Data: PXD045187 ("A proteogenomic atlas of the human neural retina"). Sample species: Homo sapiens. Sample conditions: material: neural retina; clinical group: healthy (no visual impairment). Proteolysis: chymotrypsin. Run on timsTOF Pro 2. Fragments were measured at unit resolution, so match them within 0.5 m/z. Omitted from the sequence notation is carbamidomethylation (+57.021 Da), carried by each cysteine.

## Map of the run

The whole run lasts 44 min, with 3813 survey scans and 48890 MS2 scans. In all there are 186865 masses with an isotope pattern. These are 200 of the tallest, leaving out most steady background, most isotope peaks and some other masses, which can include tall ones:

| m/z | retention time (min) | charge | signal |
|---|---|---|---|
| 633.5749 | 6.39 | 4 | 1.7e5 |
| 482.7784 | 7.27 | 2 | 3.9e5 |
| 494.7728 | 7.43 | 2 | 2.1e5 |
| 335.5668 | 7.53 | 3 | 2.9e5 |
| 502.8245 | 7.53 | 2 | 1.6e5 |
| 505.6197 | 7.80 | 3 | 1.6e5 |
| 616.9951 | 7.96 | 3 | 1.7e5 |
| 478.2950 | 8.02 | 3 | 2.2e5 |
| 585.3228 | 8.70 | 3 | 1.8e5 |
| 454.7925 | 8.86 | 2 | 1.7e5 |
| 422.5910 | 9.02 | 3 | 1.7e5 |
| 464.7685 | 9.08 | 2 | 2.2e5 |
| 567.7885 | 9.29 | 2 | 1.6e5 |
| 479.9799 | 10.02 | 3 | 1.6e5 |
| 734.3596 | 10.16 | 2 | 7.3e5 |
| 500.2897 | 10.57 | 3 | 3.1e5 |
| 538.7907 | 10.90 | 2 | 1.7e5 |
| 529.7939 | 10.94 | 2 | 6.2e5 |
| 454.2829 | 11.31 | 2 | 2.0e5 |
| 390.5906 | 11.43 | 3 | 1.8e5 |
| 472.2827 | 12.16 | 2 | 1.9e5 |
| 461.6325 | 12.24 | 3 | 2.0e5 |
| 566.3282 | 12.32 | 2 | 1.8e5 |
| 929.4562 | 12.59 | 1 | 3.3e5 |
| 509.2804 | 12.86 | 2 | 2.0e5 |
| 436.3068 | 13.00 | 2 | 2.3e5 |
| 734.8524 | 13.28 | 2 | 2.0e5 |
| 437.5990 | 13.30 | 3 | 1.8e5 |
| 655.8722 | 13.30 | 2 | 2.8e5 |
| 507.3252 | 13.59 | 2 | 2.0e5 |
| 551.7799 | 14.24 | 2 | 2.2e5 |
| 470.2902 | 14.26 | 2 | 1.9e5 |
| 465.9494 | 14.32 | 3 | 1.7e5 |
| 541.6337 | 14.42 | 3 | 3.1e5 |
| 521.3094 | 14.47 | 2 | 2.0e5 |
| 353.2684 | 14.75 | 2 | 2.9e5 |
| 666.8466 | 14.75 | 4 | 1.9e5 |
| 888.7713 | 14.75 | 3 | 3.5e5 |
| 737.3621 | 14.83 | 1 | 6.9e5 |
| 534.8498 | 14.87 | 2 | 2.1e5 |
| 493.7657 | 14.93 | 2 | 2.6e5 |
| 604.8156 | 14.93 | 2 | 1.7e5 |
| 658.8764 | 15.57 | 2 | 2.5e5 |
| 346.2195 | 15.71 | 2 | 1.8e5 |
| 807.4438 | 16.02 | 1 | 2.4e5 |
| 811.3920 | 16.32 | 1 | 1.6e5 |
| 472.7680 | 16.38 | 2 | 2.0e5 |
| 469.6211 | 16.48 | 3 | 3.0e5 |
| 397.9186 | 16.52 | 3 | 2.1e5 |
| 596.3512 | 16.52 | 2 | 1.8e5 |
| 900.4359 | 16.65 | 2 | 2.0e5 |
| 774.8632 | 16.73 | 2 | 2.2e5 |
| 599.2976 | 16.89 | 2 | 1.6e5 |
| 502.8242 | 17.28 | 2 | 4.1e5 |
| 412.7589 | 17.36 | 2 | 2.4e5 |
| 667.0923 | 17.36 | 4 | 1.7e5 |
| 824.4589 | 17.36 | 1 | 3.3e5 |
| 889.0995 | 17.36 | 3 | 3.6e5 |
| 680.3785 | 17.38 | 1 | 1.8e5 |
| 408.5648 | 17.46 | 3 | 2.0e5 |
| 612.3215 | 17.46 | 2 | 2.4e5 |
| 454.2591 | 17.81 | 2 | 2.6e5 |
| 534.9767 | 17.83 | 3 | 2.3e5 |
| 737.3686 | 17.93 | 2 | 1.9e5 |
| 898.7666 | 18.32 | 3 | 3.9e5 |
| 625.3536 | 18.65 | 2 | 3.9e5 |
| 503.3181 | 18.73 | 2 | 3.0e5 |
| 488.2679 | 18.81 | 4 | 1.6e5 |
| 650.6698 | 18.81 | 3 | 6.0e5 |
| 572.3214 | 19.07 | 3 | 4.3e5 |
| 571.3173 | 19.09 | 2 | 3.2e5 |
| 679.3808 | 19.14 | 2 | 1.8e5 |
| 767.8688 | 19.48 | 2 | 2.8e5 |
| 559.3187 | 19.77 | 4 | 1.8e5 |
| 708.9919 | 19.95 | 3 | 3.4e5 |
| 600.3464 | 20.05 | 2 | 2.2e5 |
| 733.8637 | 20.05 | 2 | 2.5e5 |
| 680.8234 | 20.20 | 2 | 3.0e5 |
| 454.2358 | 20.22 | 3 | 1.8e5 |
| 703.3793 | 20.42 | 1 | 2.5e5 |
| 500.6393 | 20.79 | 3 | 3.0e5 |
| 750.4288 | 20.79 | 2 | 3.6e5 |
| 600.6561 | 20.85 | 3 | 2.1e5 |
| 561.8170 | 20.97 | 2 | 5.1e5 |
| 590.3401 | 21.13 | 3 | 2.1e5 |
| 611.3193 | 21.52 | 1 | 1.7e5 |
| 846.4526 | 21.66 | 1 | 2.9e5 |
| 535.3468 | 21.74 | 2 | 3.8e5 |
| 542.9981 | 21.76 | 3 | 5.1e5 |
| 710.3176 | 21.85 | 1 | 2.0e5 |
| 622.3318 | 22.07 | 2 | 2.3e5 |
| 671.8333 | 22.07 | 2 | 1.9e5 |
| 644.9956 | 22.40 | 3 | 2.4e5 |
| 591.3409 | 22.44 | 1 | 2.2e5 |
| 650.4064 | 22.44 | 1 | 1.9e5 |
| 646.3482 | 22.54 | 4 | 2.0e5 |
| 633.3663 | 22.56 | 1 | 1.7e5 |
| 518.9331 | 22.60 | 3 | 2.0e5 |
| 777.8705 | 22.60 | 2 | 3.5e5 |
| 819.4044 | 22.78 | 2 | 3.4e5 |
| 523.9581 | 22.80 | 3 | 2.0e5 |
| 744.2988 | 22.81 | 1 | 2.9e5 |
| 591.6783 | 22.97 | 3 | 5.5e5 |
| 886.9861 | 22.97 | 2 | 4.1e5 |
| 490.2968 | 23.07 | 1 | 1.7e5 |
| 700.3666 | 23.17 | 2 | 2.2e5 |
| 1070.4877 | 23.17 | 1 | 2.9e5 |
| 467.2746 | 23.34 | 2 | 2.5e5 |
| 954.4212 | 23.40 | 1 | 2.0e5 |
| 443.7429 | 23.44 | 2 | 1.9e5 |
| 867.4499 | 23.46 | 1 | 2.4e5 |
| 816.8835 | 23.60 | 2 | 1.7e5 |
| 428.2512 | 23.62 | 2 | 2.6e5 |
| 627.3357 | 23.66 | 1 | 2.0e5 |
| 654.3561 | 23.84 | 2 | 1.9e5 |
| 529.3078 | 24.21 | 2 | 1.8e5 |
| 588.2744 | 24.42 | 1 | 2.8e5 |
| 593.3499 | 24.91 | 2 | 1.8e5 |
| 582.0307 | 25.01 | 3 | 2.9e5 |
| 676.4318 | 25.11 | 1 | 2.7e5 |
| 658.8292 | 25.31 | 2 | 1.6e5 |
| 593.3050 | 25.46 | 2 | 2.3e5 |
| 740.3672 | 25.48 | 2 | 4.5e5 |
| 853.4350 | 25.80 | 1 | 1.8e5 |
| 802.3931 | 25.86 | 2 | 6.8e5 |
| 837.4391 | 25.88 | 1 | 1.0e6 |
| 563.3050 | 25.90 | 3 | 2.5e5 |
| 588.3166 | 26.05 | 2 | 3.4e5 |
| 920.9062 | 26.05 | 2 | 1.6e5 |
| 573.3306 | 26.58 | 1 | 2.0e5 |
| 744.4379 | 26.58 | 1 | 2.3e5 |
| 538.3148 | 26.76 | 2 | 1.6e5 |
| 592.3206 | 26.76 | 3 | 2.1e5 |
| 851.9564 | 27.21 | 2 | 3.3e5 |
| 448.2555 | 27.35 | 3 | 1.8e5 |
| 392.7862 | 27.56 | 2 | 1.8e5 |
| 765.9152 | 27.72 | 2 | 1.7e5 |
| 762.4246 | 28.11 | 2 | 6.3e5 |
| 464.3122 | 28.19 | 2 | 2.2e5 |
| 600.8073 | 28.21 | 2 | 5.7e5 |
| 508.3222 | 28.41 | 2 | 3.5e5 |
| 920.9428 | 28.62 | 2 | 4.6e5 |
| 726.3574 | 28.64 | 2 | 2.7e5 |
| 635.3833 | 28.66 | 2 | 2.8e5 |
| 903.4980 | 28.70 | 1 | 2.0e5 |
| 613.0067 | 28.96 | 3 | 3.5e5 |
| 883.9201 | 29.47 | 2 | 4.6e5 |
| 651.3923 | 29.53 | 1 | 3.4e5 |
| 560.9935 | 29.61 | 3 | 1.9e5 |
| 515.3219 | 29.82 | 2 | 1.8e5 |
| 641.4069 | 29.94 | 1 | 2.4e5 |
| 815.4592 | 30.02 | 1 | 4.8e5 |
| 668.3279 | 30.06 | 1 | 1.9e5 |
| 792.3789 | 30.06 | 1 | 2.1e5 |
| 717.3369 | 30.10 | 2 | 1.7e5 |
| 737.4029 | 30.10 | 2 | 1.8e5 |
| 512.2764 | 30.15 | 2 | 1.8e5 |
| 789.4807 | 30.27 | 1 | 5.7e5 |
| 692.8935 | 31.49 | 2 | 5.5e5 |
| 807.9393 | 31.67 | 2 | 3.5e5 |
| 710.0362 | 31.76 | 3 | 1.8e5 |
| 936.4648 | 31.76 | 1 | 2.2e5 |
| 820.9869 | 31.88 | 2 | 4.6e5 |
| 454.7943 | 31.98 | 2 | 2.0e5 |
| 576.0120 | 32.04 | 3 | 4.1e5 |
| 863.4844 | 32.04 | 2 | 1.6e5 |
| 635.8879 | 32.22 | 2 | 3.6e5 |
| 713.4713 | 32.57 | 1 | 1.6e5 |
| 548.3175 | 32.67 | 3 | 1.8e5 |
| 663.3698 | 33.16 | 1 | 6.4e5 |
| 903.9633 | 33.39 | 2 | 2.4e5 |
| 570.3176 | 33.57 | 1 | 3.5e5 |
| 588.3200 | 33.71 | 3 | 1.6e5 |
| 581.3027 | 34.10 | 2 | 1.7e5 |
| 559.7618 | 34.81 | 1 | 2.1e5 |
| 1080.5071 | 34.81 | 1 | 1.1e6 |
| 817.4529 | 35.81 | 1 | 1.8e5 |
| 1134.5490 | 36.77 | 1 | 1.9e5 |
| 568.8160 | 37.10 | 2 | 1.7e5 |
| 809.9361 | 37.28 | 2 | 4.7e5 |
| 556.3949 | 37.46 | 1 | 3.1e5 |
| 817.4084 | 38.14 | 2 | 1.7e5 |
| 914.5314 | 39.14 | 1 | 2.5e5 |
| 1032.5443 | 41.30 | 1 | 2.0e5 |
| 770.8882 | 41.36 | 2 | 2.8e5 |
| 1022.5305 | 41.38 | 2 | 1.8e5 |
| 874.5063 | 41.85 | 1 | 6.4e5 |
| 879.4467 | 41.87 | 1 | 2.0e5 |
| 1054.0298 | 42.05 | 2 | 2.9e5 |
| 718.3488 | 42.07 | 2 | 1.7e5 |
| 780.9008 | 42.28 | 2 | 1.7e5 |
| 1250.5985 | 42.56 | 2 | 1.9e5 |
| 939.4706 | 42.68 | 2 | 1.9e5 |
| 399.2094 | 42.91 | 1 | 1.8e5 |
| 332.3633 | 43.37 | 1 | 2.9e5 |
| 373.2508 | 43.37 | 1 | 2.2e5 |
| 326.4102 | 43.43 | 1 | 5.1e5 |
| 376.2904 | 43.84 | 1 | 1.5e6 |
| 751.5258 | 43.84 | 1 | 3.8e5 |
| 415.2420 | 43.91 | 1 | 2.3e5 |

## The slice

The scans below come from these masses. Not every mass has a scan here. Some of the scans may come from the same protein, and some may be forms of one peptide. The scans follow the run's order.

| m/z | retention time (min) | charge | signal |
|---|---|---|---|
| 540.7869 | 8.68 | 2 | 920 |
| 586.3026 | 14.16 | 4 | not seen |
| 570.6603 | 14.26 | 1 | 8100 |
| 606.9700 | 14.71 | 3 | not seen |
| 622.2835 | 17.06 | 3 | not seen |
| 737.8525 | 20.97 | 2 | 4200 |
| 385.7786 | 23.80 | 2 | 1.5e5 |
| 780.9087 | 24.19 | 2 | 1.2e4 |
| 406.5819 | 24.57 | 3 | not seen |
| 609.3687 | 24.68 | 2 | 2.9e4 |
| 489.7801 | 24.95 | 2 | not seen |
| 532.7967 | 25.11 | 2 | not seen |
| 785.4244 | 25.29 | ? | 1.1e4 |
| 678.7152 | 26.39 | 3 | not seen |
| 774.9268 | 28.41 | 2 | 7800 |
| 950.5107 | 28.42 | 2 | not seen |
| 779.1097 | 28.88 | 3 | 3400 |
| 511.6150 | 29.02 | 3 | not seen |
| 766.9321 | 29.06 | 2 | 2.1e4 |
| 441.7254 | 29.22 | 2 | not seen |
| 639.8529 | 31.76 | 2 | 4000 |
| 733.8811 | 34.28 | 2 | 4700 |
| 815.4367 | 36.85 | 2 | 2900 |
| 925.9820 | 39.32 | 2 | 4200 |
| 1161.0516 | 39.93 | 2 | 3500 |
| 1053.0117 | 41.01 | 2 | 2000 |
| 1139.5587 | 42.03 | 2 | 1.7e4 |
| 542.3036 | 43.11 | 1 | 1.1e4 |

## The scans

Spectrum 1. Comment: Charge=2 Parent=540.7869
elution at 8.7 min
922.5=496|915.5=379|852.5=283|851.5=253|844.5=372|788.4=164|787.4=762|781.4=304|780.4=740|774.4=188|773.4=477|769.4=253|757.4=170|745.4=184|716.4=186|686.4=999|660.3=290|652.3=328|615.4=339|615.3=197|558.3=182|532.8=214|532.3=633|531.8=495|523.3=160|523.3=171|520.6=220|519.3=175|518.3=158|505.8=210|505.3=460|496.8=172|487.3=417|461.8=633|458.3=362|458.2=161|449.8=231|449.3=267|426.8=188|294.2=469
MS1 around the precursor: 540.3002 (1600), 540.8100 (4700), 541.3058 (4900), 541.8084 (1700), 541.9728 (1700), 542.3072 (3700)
Match: ASAAKEGATKF
Posterior probability: 99%
Could also be: n/a
Interpreted peaks: 686.4 -> b8+; 787.4 -> b9+; 780.4 -> y7+; 461.8 -> y9++; 922.5 -> y9+; 531.8 -> p-H2O++; 294.2 -> y2+; 505.3 -> y10++; 915.5 -> b10+; 458.3 -> b10++; 615.4 -> b7+; 652.3 -> y6+; 781.4 -> y7+ M+1; 449.3 -> y4-NH3+; 769.4 -> b9-H2O+; 851.5 -> y8+; 558.3 -> b6+; 523.3 -> y5+; 788.4 -> b9+ M+1

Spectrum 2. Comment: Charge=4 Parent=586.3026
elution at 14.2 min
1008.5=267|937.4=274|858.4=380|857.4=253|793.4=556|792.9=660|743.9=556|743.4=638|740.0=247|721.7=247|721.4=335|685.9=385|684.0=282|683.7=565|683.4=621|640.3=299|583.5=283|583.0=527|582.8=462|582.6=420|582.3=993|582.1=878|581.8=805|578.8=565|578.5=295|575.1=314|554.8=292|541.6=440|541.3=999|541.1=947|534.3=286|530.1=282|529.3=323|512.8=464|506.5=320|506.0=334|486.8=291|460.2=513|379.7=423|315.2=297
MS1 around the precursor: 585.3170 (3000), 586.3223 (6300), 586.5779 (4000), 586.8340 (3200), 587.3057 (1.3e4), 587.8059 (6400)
Match: RSAKGEEVDVARAERQHQLY
Posterior probability: 90%
Could also be: n/a
Interpreted peaks: 582.1 -> p-H2O++++; 792.9 -> y13++; 743.4 -> y12++; 379.7 -> b7++; 721.4 -> b19+++; 529.3 -> y13+++; 315.2 -> b3+; 486.8 -> b9++; 857.4 -> b8+ or y14++

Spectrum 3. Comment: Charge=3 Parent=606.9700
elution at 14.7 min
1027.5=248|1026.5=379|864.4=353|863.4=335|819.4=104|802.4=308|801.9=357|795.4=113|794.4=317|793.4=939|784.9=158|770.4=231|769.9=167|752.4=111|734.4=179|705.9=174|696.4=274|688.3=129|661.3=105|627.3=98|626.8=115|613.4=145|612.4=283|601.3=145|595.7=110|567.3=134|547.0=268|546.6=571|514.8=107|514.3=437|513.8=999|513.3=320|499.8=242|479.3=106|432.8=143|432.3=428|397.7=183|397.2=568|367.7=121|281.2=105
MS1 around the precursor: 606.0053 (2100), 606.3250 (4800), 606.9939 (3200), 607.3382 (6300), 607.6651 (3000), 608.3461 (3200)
Match: LHRTPEEYPESAKVY
Posterior probability: 99%
Could also be: n/a
Interpreted peaks: 513.8 -> b8++; 793.4 -> y7+; 546.6 -> b14+++; 397.2 -> y7++; 432.3 -> b7++; 1026.5 -> b8+; 863.4 -> b7+; 794.4 -> y7+ M+1; 696.4 -> y6+; 1027.5 -> b8+ M+1; 734.4 -> b6+; 705.9 -> b12++; 769.9 -> b13++; 784.9 -> y13++; 601.3 -> p-H2O+++; 567.3 -> y5+; 367.7 -> b6++; 626.8 -> b10++; 281.2 -> y2+; 661.3 -> b11-H2O++; 819.4 -> b14++

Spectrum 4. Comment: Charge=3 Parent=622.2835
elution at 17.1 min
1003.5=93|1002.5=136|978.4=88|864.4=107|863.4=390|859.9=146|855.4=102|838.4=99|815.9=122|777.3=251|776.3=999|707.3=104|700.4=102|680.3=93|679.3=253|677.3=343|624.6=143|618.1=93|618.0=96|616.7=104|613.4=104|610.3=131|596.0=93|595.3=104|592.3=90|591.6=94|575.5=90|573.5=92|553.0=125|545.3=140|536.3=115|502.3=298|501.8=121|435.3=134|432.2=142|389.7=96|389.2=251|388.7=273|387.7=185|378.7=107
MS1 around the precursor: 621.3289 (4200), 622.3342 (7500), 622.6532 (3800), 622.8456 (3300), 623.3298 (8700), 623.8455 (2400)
Match: FSGKAEGPLDSPSEGHSY
Posterior probability: 90%
Could also be: n/a
Interpreted peaks: 776.3 -> y7+; 863.4 -> y8+; 677.3 -> b7+; 388.7 -> y7++; 679.3 -> y6+; 777.3 -> y7+ M+1; 387.7 -> b8++; 432.2 -> y8++; 545.3 -> b11++; 1002.5 -> b10+; 435.3 -> b9-H2O++; 815.9 -> y16++; 501.8 -> b10++; 536.3 -> b11-H2O++; 864.4 -> y8+ M+1; 680.3 -> y6+ M+1; 1003.5 -> b10+ M+1; 592.3 -> y5+; 978.4 -> y9+

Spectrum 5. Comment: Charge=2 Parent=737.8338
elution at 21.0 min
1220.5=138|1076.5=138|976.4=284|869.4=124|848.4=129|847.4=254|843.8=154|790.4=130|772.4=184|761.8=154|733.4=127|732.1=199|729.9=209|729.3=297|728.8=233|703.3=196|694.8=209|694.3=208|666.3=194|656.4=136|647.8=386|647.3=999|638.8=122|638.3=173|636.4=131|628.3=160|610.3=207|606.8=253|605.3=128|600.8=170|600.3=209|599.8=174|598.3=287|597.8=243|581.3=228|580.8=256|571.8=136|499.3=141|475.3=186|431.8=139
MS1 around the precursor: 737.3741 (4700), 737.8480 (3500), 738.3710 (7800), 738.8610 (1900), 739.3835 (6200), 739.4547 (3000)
Match: SPAGSVEGSPMHGVY
Posterior probability: 99%
Could also be: n/a
Interpreted peaks: 647.3 -> b14++; 976.4 -> y9+; 847.4 -> y8+; 597.8 -> b13++; 728.8 -> p-H2O++; 600.3 -> a7+; 694.3 -> y14++; 610.3 -> b7-H2O+ or y12++; 703.3 -> y6+; 475.3 -> y4+; 772.4 -> b9+; 628.3 -> b7+; 499.3 -> b6+; 790.4 -> y7+; 848.4 -> y8+ M+1; 869.4 -> b10+

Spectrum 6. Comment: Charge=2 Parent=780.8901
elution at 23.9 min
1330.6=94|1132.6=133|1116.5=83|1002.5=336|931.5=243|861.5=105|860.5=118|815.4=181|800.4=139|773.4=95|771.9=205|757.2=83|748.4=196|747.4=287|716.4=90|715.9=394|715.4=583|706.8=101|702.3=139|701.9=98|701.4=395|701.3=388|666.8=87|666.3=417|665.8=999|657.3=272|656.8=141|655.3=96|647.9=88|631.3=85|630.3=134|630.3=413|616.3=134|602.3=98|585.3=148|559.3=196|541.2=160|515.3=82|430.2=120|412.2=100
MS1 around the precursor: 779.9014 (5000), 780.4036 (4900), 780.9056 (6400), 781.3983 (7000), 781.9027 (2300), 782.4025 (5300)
Match: VDSQEAALKESGDVL
Posterior probability: 99%
Could also be: n/a
Interpreted peaks: 665.8 -> b13++; 715.4 -> b14++; 630.3 -> b6+; 701.4 -> b7+; 1002.5 -> y10+; 747.4 -> y7+; 931.5 -> y9+; 771.9 -> p-H2O++; 559.3 -> b5+; 541.2 -> b5-H2O+; 430.2 -> b4+; 860.5 -> y8+; 412.2 -> b4-H2O+; 602.3 -> a6+; 1330.6 -> b13+

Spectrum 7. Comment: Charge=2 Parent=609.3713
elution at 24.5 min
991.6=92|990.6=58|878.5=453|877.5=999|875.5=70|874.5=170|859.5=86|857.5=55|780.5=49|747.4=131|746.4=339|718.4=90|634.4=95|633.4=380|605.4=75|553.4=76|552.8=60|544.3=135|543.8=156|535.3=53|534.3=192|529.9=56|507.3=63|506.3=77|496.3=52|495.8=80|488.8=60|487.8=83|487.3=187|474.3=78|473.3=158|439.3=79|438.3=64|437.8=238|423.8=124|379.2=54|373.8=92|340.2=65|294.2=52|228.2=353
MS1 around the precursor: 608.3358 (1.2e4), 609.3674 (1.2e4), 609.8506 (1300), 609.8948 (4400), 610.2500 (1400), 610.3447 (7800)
Match: LNIPNKGHVLL
Posterior probability: 99%
Could also be: n/a
Interpreted peaks: 877.5 -> y8+; 878.5 -> y8+ M+1; 228.2 -> b2+; 437.8 -> b8++; 534.3 -> b5-H2O+; 874.5 -> b8+; 859.5 -> y8-H2O+; 495.8 -> y9++; 439.3 -> y8++; 875.5 -> b8+ M+1; 438.3 -> b4+; 552.8 -> y10++; 990.6 -> y9+; 857.5 -> b8-NH3+; 780.5 -> y7+

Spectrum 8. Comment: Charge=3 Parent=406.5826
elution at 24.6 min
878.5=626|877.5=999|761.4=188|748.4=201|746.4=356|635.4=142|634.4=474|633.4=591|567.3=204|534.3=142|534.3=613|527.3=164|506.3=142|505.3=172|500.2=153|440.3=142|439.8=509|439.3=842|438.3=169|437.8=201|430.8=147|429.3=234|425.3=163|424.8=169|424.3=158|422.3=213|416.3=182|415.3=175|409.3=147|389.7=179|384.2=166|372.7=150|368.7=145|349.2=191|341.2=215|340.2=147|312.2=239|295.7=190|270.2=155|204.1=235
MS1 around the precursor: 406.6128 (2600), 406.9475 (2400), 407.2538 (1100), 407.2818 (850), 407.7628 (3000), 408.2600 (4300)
Same neutral mass as scan 7, at another charge and at about the same time. The peaks in common include scan 7's b4+, b8++, y8+ and y8++.
Match: LNIPNKGHVLL
Posterior probability: 85%
Could also be: other (prob. 15%)
Interpreted peaks: 877.5 -> y8+; 439.3 -> y8++; 878.5 -> y8+ M+1; 341.2 -> b3+; 437.8 -> b8++; 438.3 -> b4+; 270.2 -> y5++; 534.3 -> b5-H2O+

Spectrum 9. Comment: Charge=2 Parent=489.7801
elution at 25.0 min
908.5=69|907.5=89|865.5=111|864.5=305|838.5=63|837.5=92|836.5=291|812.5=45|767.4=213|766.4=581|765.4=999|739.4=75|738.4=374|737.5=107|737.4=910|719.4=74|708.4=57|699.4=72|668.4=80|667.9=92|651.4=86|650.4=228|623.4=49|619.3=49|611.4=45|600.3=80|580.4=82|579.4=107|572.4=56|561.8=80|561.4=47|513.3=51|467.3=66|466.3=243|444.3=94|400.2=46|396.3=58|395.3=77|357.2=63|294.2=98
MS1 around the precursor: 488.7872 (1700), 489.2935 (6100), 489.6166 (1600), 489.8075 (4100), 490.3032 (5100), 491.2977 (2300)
Match: AAVSAIATKF
Posterior probability: 90%
Could also be: n/a
Interpreted peaks: 737.4 -> y7+; 836.5 -> y8+; 466.3 -> y4+; 650.4 -> y6+; 579.4 -> y5+; 294.2 -> y2+; 837.5 -> y8+ M+1; 907.5 -> y9+; 651.4 -> y6+ M+1; 395.3 -> y3+; 719.4 -> y7-H2O+; 467.3 -> y4+ M+1; 513.3 -> b6+; 561.4 -> y5-H2O+; 400.2 -> b5+

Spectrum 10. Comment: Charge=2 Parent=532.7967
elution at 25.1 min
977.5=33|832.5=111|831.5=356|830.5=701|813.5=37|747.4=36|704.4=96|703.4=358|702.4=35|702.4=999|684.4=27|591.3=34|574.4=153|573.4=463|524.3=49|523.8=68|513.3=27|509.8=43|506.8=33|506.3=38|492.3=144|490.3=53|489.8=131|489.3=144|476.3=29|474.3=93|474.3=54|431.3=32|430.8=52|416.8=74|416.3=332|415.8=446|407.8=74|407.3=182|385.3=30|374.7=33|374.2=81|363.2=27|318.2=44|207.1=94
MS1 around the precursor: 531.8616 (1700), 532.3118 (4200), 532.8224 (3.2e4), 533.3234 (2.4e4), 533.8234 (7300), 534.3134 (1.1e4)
Match: SFKEVRIW
Posterior probability: 99%
Could also be: n/a
Interpreted peaks: 702.4 -> y5+; 830.5 -> y6+; 573.4 -> y4+; 415.8 -> y6++; 831.5 -> y6+ M+1; 574.4 -> y4+ M+1; 489.3 -> y7++; 492.3 -> b4+; 207.1 -> a2+; 474.3 -> y3+; 374.2 -> b6++; 523.8 -> p-H2O++; 430.8 -> b7++; 318.2 -> y2+; 813.5 -> y6-NH3+; 747.4 -> b6+; 591.3 -> b5+; 977.5 -> y7+; 363.2 -> b3+; 684.4 -> y5-H2O+

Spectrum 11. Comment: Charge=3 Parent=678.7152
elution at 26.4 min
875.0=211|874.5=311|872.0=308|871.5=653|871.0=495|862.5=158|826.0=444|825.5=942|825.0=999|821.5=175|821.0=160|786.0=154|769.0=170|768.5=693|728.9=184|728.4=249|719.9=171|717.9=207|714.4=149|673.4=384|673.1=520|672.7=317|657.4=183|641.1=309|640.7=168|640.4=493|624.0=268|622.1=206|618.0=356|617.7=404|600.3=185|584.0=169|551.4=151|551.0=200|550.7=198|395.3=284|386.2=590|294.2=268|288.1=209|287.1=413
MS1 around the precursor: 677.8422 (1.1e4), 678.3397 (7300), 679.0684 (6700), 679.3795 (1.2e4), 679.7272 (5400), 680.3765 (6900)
Match: DGNVITAKRTAAVSAIATKF
Posterior probability: 90%
Could also be: n/a
Interpreted peaks: 825.0 -> y16++; 768.5 -> y15++; 386.2 -> b4+; 673.1 -> p-H2O+++; 871.0 -> b18++; 640.4 -> b13-H2O++ or y19+++; 287.1 -> b3+; 874.5 -> y17++; 395.3 -> y3+; 294.2 -> y2+; 624.0 -> b19+++; 728.4 -> b15++; 717.9 -> y14++; 550.7 -> y16+++; 600.3 -> b6+

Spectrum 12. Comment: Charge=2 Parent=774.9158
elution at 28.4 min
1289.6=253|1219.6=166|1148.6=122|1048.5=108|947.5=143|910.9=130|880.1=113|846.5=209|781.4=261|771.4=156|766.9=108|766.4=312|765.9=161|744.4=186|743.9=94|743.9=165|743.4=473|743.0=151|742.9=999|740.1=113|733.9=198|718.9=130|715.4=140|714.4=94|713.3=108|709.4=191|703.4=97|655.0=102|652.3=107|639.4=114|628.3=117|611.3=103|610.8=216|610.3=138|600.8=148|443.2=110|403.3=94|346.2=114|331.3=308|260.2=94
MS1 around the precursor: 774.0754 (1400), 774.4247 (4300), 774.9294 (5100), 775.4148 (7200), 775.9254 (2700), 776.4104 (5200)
Match: KSLGM[Oxidation]AVEDTVAAKL
Posterior probability: 99%
Could also be: n/a
Interpreted peaks: 331.3 -> y3+; 1289.6 -> b13+; 610.8 -> y12++; 846.5 -> y8+; 709.4 -> b14++; 765.9 -> p-H2O++; 947.5 -> b9+; 1048.5 -> b10+; 703.4 -> b7+; 260.2 -> y2+

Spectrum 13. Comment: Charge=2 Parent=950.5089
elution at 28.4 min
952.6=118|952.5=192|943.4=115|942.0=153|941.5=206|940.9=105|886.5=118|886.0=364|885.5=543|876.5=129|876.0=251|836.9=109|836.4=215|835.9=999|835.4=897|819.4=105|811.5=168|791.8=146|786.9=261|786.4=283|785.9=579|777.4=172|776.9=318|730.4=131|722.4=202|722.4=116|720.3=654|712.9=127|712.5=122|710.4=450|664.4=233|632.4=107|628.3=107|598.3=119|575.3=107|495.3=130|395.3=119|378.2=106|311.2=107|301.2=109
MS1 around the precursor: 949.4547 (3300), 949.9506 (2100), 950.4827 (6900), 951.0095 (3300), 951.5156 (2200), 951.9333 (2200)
Match: RAVGNIVTGTDEQTQVVL
Posterior probability: 60%
Could also be: other (prob. 40%)
Interpreted peaks: 835.4 -> b16++; 785.9 -> b15++; 710.4 -> b7+; 941.5 -> p-H2O++; 952.5 -> b10-NH3+; 811.5 -> b8+

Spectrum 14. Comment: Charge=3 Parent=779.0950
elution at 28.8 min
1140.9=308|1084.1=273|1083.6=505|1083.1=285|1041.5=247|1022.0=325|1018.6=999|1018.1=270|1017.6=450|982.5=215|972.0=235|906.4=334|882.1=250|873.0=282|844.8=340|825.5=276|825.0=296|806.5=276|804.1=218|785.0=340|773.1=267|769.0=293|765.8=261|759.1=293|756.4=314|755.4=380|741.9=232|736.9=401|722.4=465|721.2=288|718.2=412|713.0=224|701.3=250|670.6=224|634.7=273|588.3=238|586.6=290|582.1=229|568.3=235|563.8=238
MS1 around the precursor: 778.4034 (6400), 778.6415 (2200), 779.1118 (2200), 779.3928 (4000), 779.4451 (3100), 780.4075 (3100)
Relative to scan 11, this peptide measures about 301.14 Da heavier. Shared peaks include scan 11's y14++ and y16++. Moved by the same mass, divided by the ion's charge: that scan's b3+ to 588.3 (b6+ here), b18++ to 1022.0 (b21++ here).
Match: AVMDGNVITAKRTAAVSAIATKF
Posterior probability: 90%
Could also be: n/a
Interpreted peaks: 1083.6 -> y21++; 722.4 -> y21+++; 1017.6 -> y20++; 718.2 -> y14++; 755.4 -> y22+++; 1022.0 -> b21++; 825.0 -> y16++; 586.6 -> b18+++; 773.1 -> p-H2O+++; 588.3 -> b6+

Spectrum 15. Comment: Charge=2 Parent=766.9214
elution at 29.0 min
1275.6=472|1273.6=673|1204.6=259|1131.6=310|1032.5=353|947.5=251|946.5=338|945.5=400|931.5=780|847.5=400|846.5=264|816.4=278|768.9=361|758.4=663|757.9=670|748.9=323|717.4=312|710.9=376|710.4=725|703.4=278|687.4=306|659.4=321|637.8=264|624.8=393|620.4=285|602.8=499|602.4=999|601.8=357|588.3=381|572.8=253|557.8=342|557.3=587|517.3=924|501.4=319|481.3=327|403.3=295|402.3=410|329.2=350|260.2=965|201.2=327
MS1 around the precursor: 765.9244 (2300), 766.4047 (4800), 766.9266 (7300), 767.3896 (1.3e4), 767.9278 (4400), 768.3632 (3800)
Compared with scan 12, the neutral mass is about 15.99 Da lighter. Shared peaks include that scan's y2+ and y8+. Moved by the same mass, divided by the ion's charge: scan 12's b7+ to 687.4, b9+ to 931.5, b10+ to 1032.5, b13+ to 1273.6, y12++ to 602.8.
Match: KSLGMAVEDTVAAKL
Posterior probability: 99%
Could also be: n/a
Interpreted peaks: 602.4 -> y6+; 260.2 -> y2+; 517.3 -> b5+; 931.5 -> b9+; 1273.6 -> b13+; 757.9 -> p-H2O++; 602.8 -> y12++; 402.3 -> y4+; 945.5 -> y9+; 588.3 -> b6+; 601.8 -> b12++; 1032.5 -> b10+; 329.2 -> b3+; 659.4 -> y13++; 501.4 -> y5+; 717.4 -> y7+; 1131.6 -> b11+; 687.4 -> b7+; 816.4 -> b8+; 846.5 -> y8+; 1204.6 -> y12+

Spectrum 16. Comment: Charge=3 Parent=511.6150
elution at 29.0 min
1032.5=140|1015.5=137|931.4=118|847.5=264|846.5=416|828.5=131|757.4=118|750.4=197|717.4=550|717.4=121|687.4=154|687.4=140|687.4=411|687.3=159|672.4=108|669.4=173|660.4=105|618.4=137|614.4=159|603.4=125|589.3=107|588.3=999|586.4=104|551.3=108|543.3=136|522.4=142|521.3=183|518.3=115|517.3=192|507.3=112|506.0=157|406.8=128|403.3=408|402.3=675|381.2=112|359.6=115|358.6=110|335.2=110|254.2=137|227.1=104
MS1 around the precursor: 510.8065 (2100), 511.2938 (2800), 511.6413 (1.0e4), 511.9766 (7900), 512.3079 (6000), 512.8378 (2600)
Same neutral mass as scan 15, in a different charge state and at about the same time. The peaks in common include that scan's b5+, b6+, b7+, b9+, b10+, y4+, y7+ and y8+.
Match: KSLGMAVEDTVAAKL
Posterior probability: 99%
Could also be: n/a
Interpreted peaks: 588.3 -> b6+; 402.3 -> y4+; 717.4 -> y7+; 846.5 -> y8+; 687.4 -> b7+; 847.5 -> y8+ M+1; 517.3 -> b5+; 669.4 -> b7-H2O+; 506.0 -> p-H2O+++; 1032.5 -> b10+; 1015.5 -> b10-NH3+; 828.5 -> y8-H2O+; 931.4 -> b9+; 359.6 -> y7++; 335.2 -> b7-H2O++; 589.3 -> b6+ M+1

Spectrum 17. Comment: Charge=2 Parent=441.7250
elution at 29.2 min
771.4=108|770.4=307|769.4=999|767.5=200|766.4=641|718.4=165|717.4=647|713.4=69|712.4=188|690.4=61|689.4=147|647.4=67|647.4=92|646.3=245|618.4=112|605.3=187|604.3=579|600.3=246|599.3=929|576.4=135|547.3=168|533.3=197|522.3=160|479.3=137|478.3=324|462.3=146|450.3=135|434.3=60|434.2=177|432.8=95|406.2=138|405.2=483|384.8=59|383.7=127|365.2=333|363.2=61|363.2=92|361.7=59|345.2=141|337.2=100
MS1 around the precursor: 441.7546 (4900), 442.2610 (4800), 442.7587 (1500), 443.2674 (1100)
Match: [Acetyl]-AGLGHPAAF
Posterior probability: 99%
Could also be: n/a
Interpreted peaks: 769.4 -> y8+; 599.3 -> y6+; 717.4 -> b8+; 405.2 -> y4+; 478.3 -> b5+; 770.4 -> y8+ M+1; 600.3 -> y6+ M+1; 646.3 -> b7+; 712.4 -> y7+; 547.3 -> a6+; 718.4 -> b8+ M+1; 689.4 -> a8+; 406.2 -> y4+ M+1; 479.3 -> b5+ M+1; 450.3 -> a5+; 618.4 -> a7+; 432.8 -> p-H2O++; 647.4 -> b7+ M+1; 713.4 -> y7+ M+1

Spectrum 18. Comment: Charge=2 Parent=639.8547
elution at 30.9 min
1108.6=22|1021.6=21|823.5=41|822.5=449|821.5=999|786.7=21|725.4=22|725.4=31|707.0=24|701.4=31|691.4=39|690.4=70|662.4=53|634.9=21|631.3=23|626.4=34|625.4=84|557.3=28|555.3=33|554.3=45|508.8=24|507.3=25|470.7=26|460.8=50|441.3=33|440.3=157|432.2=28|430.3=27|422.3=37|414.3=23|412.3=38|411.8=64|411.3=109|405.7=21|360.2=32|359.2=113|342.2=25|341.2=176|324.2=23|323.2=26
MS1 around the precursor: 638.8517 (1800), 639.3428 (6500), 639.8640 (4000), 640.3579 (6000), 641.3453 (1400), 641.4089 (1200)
Match: AVSTVPVADGLHL
Posterior probability: 99%
Could also be: n/a
Interpreted peaks: 821.5 -> y8+; 822.5 -> y8+ M+1; 341.2 -> b4-H2O+; 440.3 -> b5-H2O+; 359.2 -> b4+; 411.3 -> y8++; 625.4 -> y6+; 460.8 -> y9++; 554.3 -> y5+; 422.3 -> y4-NH3+; 360.2 -> b4+ M+1; 725.4 -> b8+; 430.3 -> a5+; 1108.6 -> y11+; 1021.6 -> y10+

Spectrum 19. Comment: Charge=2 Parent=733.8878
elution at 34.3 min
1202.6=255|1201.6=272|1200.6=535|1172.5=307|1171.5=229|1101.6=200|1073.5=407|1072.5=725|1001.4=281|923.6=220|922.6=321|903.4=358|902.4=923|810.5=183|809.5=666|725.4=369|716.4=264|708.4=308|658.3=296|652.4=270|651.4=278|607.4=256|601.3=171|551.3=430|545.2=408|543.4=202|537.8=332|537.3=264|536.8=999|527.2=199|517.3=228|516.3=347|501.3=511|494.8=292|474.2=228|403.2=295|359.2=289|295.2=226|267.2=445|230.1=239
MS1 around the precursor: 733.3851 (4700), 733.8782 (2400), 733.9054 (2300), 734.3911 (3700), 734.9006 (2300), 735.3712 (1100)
Match: SAAEDALTTKLVTF
Posterior probability: 99%
Could also be: n/a
Interpreted peaks: 809.5 -> y7+; 1200.6 -> b12+; 267.2 -> y2+; 551.3 -> b11++; 545.2 -> b6+; 922.6 -> y8+; 708.4 -> y6+; 658.3 -> b7+; 494.8 -> b10++; 359.2 -> b4+; 651.4 -> b13++; 1201.6 -> b12+ M+1; 607.4 -> y5+; 230.1 -> b3+; 474.2 -> b5+; 923.6 -> y8+ M+1; 1101.6 -> b11+; 527.2 -> b6-H2O+; 810.5 -> y7+ M+1

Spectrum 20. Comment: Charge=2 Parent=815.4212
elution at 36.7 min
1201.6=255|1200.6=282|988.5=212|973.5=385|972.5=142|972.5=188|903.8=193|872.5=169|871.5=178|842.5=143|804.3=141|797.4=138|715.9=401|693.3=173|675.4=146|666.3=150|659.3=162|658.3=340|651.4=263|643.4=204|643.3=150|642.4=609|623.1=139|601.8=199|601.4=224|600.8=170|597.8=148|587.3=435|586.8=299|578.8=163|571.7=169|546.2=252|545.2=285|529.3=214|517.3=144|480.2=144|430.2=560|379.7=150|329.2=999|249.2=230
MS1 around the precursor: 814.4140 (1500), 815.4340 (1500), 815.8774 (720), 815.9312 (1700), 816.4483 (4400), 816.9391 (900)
Compared with scan 19, this peptide measures about 163.07 Da heavier. Shared peaks include scan 19's b6+, b7+, b12+ and b13++. Moved by the same mass: that scan's y2+ to 430.2 (y3+ here), y6+ to 871.5 (y7+ here), y7+ to 972.5 (y8+ here).
Match: SAAEDALTTKLVTFY
Posterior probability: 99%
Could also be: n/a
Interpreted peaks: 329.2 -> y2+; 642.4 -> y5+; 430.2 -> y3+; 658.3 -> b7+; 545.2 -> b6+; 1200.6 -> b12+; 651.4 -> b13++; 1201.6 -> b12+ M+1; 529.3 -> y4+; 988.5 -> b10+; 972.5 -> y8+; 871.5 -> y7+; 600.8 -> b12++; 578.8 -> y10++; 659.3 -> b7+ M+1; 643.3 -> y5+ M+1; 517.3 -> a6+; 842.5 -> b9-H2O+

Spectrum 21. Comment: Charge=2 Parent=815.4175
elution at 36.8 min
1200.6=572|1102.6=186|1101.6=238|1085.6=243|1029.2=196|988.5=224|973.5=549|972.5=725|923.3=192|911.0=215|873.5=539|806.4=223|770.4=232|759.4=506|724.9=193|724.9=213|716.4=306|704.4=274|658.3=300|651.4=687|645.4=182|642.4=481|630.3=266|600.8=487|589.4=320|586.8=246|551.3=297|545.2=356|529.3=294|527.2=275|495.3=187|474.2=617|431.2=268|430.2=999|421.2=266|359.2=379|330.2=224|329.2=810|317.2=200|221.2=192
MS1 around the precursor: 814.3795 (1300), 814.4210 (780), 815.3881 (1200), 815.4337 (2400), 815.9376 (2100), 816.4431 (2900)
The same precursor as scan 20 and at about the same time. The peaks in common include scan 20's b12+, b12++, b13++, y2+, y3+, y4+, y5+ and y8+.
Match: SAAEDALTTKLVTFY
Posterior probability: 99%
Could also be: n/a
Interpreted peaks: 430.2 -> y3+; 329.2 -> y2+; 972.5 -> y8+; 651.4 -> b13++; 474.2 -> b5+; 1200.6 -> b12+; 973.5 -> y8+ M+1; 759.4 -> b8+; 600.8 -> b12++; 642.4 -> y5+; 359.2 -> b4+; 545.2 -> b6+; 658.3 -> b7+; 551.3 -> b11++; 529.3 -> y4+; 527.2 -> b6-H2O+; 431.2 -> y3+ M+1; 630.3 -> a7+; 1085.6 -> y9+; 1101.6 -> b11+; 770.4 -> y6+; 988.5 -> b10+; 806.4 -> p-H2O++; 724.9 -> b14++; 1102.6 -> b11+ M+1

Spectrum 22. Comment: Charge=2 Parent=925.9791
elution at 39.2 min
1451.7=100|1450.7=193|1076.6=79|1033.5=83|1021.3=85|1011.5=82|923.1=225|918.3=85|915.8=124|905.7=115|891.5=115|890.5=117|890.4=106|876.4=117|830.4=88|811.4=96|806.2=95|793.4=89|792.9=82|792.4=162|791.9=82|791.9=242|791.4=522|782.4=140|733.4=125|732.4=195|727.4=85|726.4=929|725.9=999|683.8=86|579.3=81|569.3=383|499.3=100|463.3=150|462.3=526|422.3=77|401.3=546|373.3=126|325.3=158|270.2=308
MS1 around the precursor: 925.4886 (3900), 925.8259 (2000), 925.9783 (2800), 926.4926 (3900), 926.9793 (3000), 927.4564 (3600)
Match: LGVMPAYSAAEDALTTKL
Posterior probability: 90%
Could also be: n/a
Interpreted peaks: 725.9 -> y14++; 401.3 -> b4+; 462.3 -> y4+; 791.4 -> y15++ or a8+; 569.3 -> b6+; 270.2 -> b3+; 732.4 -> b7+; 1450.7 -> y14+; 463.3 -> y4+ M+1; 782.4 -> y15-H2O++; 373.3 -> a4+; 890.4 -> b9+ or y8+; 1451.7 -> y14+ M+1

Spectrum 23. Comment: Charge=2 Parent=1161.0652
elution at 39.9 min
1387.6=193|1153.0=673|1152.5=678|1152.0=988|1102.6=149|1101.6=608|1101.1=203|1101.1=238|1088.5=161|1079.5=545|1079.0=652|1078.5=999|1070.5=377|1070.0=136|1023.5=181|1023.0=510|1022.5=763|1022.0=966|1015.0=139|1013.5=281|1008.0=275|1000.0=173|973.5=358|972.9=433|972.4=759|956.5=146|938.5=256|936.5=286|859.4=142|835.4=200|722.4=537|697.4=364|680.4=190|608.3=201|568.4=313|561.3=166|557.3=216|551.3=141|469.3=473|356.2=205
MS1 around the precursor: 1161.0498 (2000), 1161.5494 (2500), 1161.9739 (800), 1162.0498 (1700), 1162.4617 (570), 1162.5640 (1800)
Match: QLNIVEMKDENATLDGGDVLF
Posterior probability: 99%
Could also be: n/a
Interpreted peaks: 1078.5 -> b20++; 1152.0 -> p-H2O++; 1022.0 -> b19++; 972.4 -> b18++; 722.4 -> y7+; 469.3 -> b4+; 697.4 -> b6+; 568.4 -> b5+; 936.5 -> y9+; 938.5 -> b8-H2O+; 356.2 -> b3+; 835.4 -> y8+; 680.4 -> b6-NH3+; 956.5 -> b8+; 551.3 -> b5-NH3+

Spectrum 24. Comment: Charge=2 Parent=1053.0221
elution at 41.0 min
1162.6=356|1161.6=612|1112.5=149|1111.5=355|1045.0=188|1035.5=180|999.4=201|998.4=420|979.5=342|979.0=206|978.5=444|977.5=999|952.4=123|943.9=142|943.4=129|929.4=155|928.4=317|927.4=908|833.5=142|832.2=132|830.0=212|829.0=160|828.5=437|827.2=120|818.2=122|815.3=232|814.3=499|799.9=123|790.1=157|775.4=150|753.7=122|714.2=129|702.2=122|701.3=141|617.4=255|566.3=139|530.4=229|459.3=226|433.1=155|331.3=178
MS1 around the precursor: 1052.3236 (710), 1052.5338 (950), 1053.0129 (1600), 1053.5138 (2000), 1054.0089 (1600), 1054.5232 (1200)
Match: CSMAGPNLIAIGSSESAQKAL
Posterior probability: 99%
Could also be: n/a
Interpreted peaks: 977.5 -> y10+; 927.4 -> b9-NH3+; 1161.6 -> y12+; 814.3 -> b8-NH3+; 978.5 -> y10+ M+1; 828.5 -> y17++; 998.4 -> b10-NH3+; 1162.6 -> y12+ M+1; 1111.5 -> b11-NH3+; 928.4 -> b9-NH3+ M+1; 617.4 -> y6+; 815.3 -> b8-NH3+ M+1; 530.4 -> y5+; 459.3 -> y4+; 999.4 -> b10-NH3+ M+1; 331.3 -> y3+; 433.1 -> b4-NH3+; 1112.5 -> b11-NH3+ M+1; 833.5 -> y8+; 701.3 -> b7-NH3+; 799.9 -> y16++

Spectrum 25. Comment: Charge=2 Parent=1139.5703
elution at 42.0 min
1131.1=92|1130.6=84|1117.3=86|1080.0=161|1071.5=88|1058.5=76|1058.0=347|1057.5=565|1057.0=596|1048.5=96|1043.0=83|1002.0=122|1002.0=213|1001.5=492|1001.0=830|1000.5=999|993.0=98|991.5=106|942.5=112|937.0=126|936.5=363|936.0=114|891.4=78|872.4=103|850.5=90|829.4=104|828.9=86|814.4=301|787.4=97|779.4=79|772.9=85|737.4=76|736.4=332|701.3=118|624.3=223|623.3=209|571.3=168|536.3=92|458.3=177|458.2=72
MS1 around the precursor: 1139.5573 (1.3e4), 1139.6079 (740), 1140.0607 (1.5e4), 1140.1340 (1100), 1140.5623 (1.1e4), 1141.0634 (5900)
Match: VDSQEAALKESGDVLLSGAEIF
Posterior probability: 90%
Could also be: n/a
Interpreted peaks: 1000.5 -> b20++; 1057.0 -> b21++; 736.4 -> y7+; 814.4 -> b8+; 623.3 -> y6+; 701.3 -> b7+; 936.0 -> b19++; 942.5 -> b9+; 536.3 -> y5+; 1071.5 -> b10+; 891.4 -> b18-H2O++; 737.4 -> y7+ M+1

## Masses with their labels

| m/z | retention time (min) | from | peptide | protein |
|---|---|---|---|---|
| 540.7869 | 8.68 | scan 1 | ASAAKEGATKF | ARFGAP1 |
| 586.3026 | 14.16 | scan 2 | RSAKGEEVDVARAERQHQLY | DDAH1 |
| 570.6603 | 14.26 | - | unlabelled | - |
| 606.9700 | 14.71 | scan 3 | LHRTPEEYPESAKVY | DDAH1 |
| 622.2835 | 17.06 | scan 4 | FSGKAEGPLDSPSEGHSY | ARFGAP1 |
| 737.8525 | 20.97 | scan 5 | SPAGSVEGSPMHGVY | HGS |
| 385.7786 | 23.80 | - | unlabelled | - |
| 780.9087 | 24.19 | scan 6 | VDSQEAALKESGDVL | CRYM |
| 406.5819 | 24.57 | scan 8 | LNIPNKGHVLL | DDAH1 |
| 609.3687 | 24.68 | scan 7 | LNIPNKGHVLL | DDAH1 |
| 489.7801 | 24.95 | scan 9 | AAVSAIATKF | CRYM |
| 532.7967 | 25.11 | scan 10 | SFKEVRIW | CRYM |
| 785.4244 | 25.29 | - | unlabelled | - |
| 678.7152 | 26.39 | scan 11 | DGNVITAKRTAAVSAIATKF | CRYM |
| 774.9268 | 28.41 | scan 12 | KSLGM[Oxidation]AVEDTVAAKL | CRYM |
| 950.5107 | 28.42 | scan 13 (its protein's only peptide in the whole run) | RAVGNIVTGTDEQTQVVL (uncertain) | KPNA4 (or a close relative), if the peptide is right (rests on one peptide) |
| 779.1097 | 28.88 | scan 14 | AVMDGNVITAKRTAAVSAIATKF | CRYM |
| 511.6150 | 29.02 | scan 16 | KSLGMAVEDTVAAKL | CRYM |
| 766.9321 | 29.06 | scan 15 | KSLGMAVEDTVAAKL | CRYM |
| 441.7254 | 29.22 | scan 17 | [Acetyl]-AGLGHPAAF | DDAH1 |
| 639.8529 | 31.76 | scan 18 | AVSTVPVADGLHL | DDAH1 |
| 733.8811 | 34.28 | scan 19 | SAAEDALTTKLVTF | CRYM |
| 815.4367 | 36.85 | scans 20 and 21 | SAAEDALTTKLVTFY | CRYM |
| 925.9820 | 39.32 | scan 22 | LGVMPAYSAAEDALTTKL | CRYM |
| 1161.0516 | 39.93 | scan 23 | QLNIVEMKDENATLDGGDVLF | DDAH1 |
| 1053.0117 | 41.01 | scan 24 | CSMAGPNLIAIGSSESAQKAL | DDAH1 |
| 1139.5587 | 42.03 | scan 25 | VDSQEAALKESGDVLLSGAEIF | CRYM |
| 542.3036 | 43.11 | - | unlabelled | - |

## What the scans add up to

- Scans 1 and 4: 2 peptides of ADP-ribosylation factor GTPase-activating protein 1 (ARFGAP1, Q8N6T3). These scans cover residues 222-232 and 294-311 of its 406 residues.
- Scans 2, 3, 7, 8, 17, 18, 23 and 24: 7 peptides of N(G),N(G)-dimethylarginine dimethylaminohydrolase 1 (DDAH1, O94760). These scans cover residues 2-10, 31-50, 113-133, 162-174, 178-198 and 225-249 of its 285 residues.
- Scans 6, 9, 10, 11, 12, 14, 15, 16, 19, 20, 21, 22 and 25: 10 peptides of Ketimine reductase mu-crystallin (CRYM, Q14894). These scans cover residues 59-80, 108-130, 160-167, 248-269 and 291-305 of its 314 residues.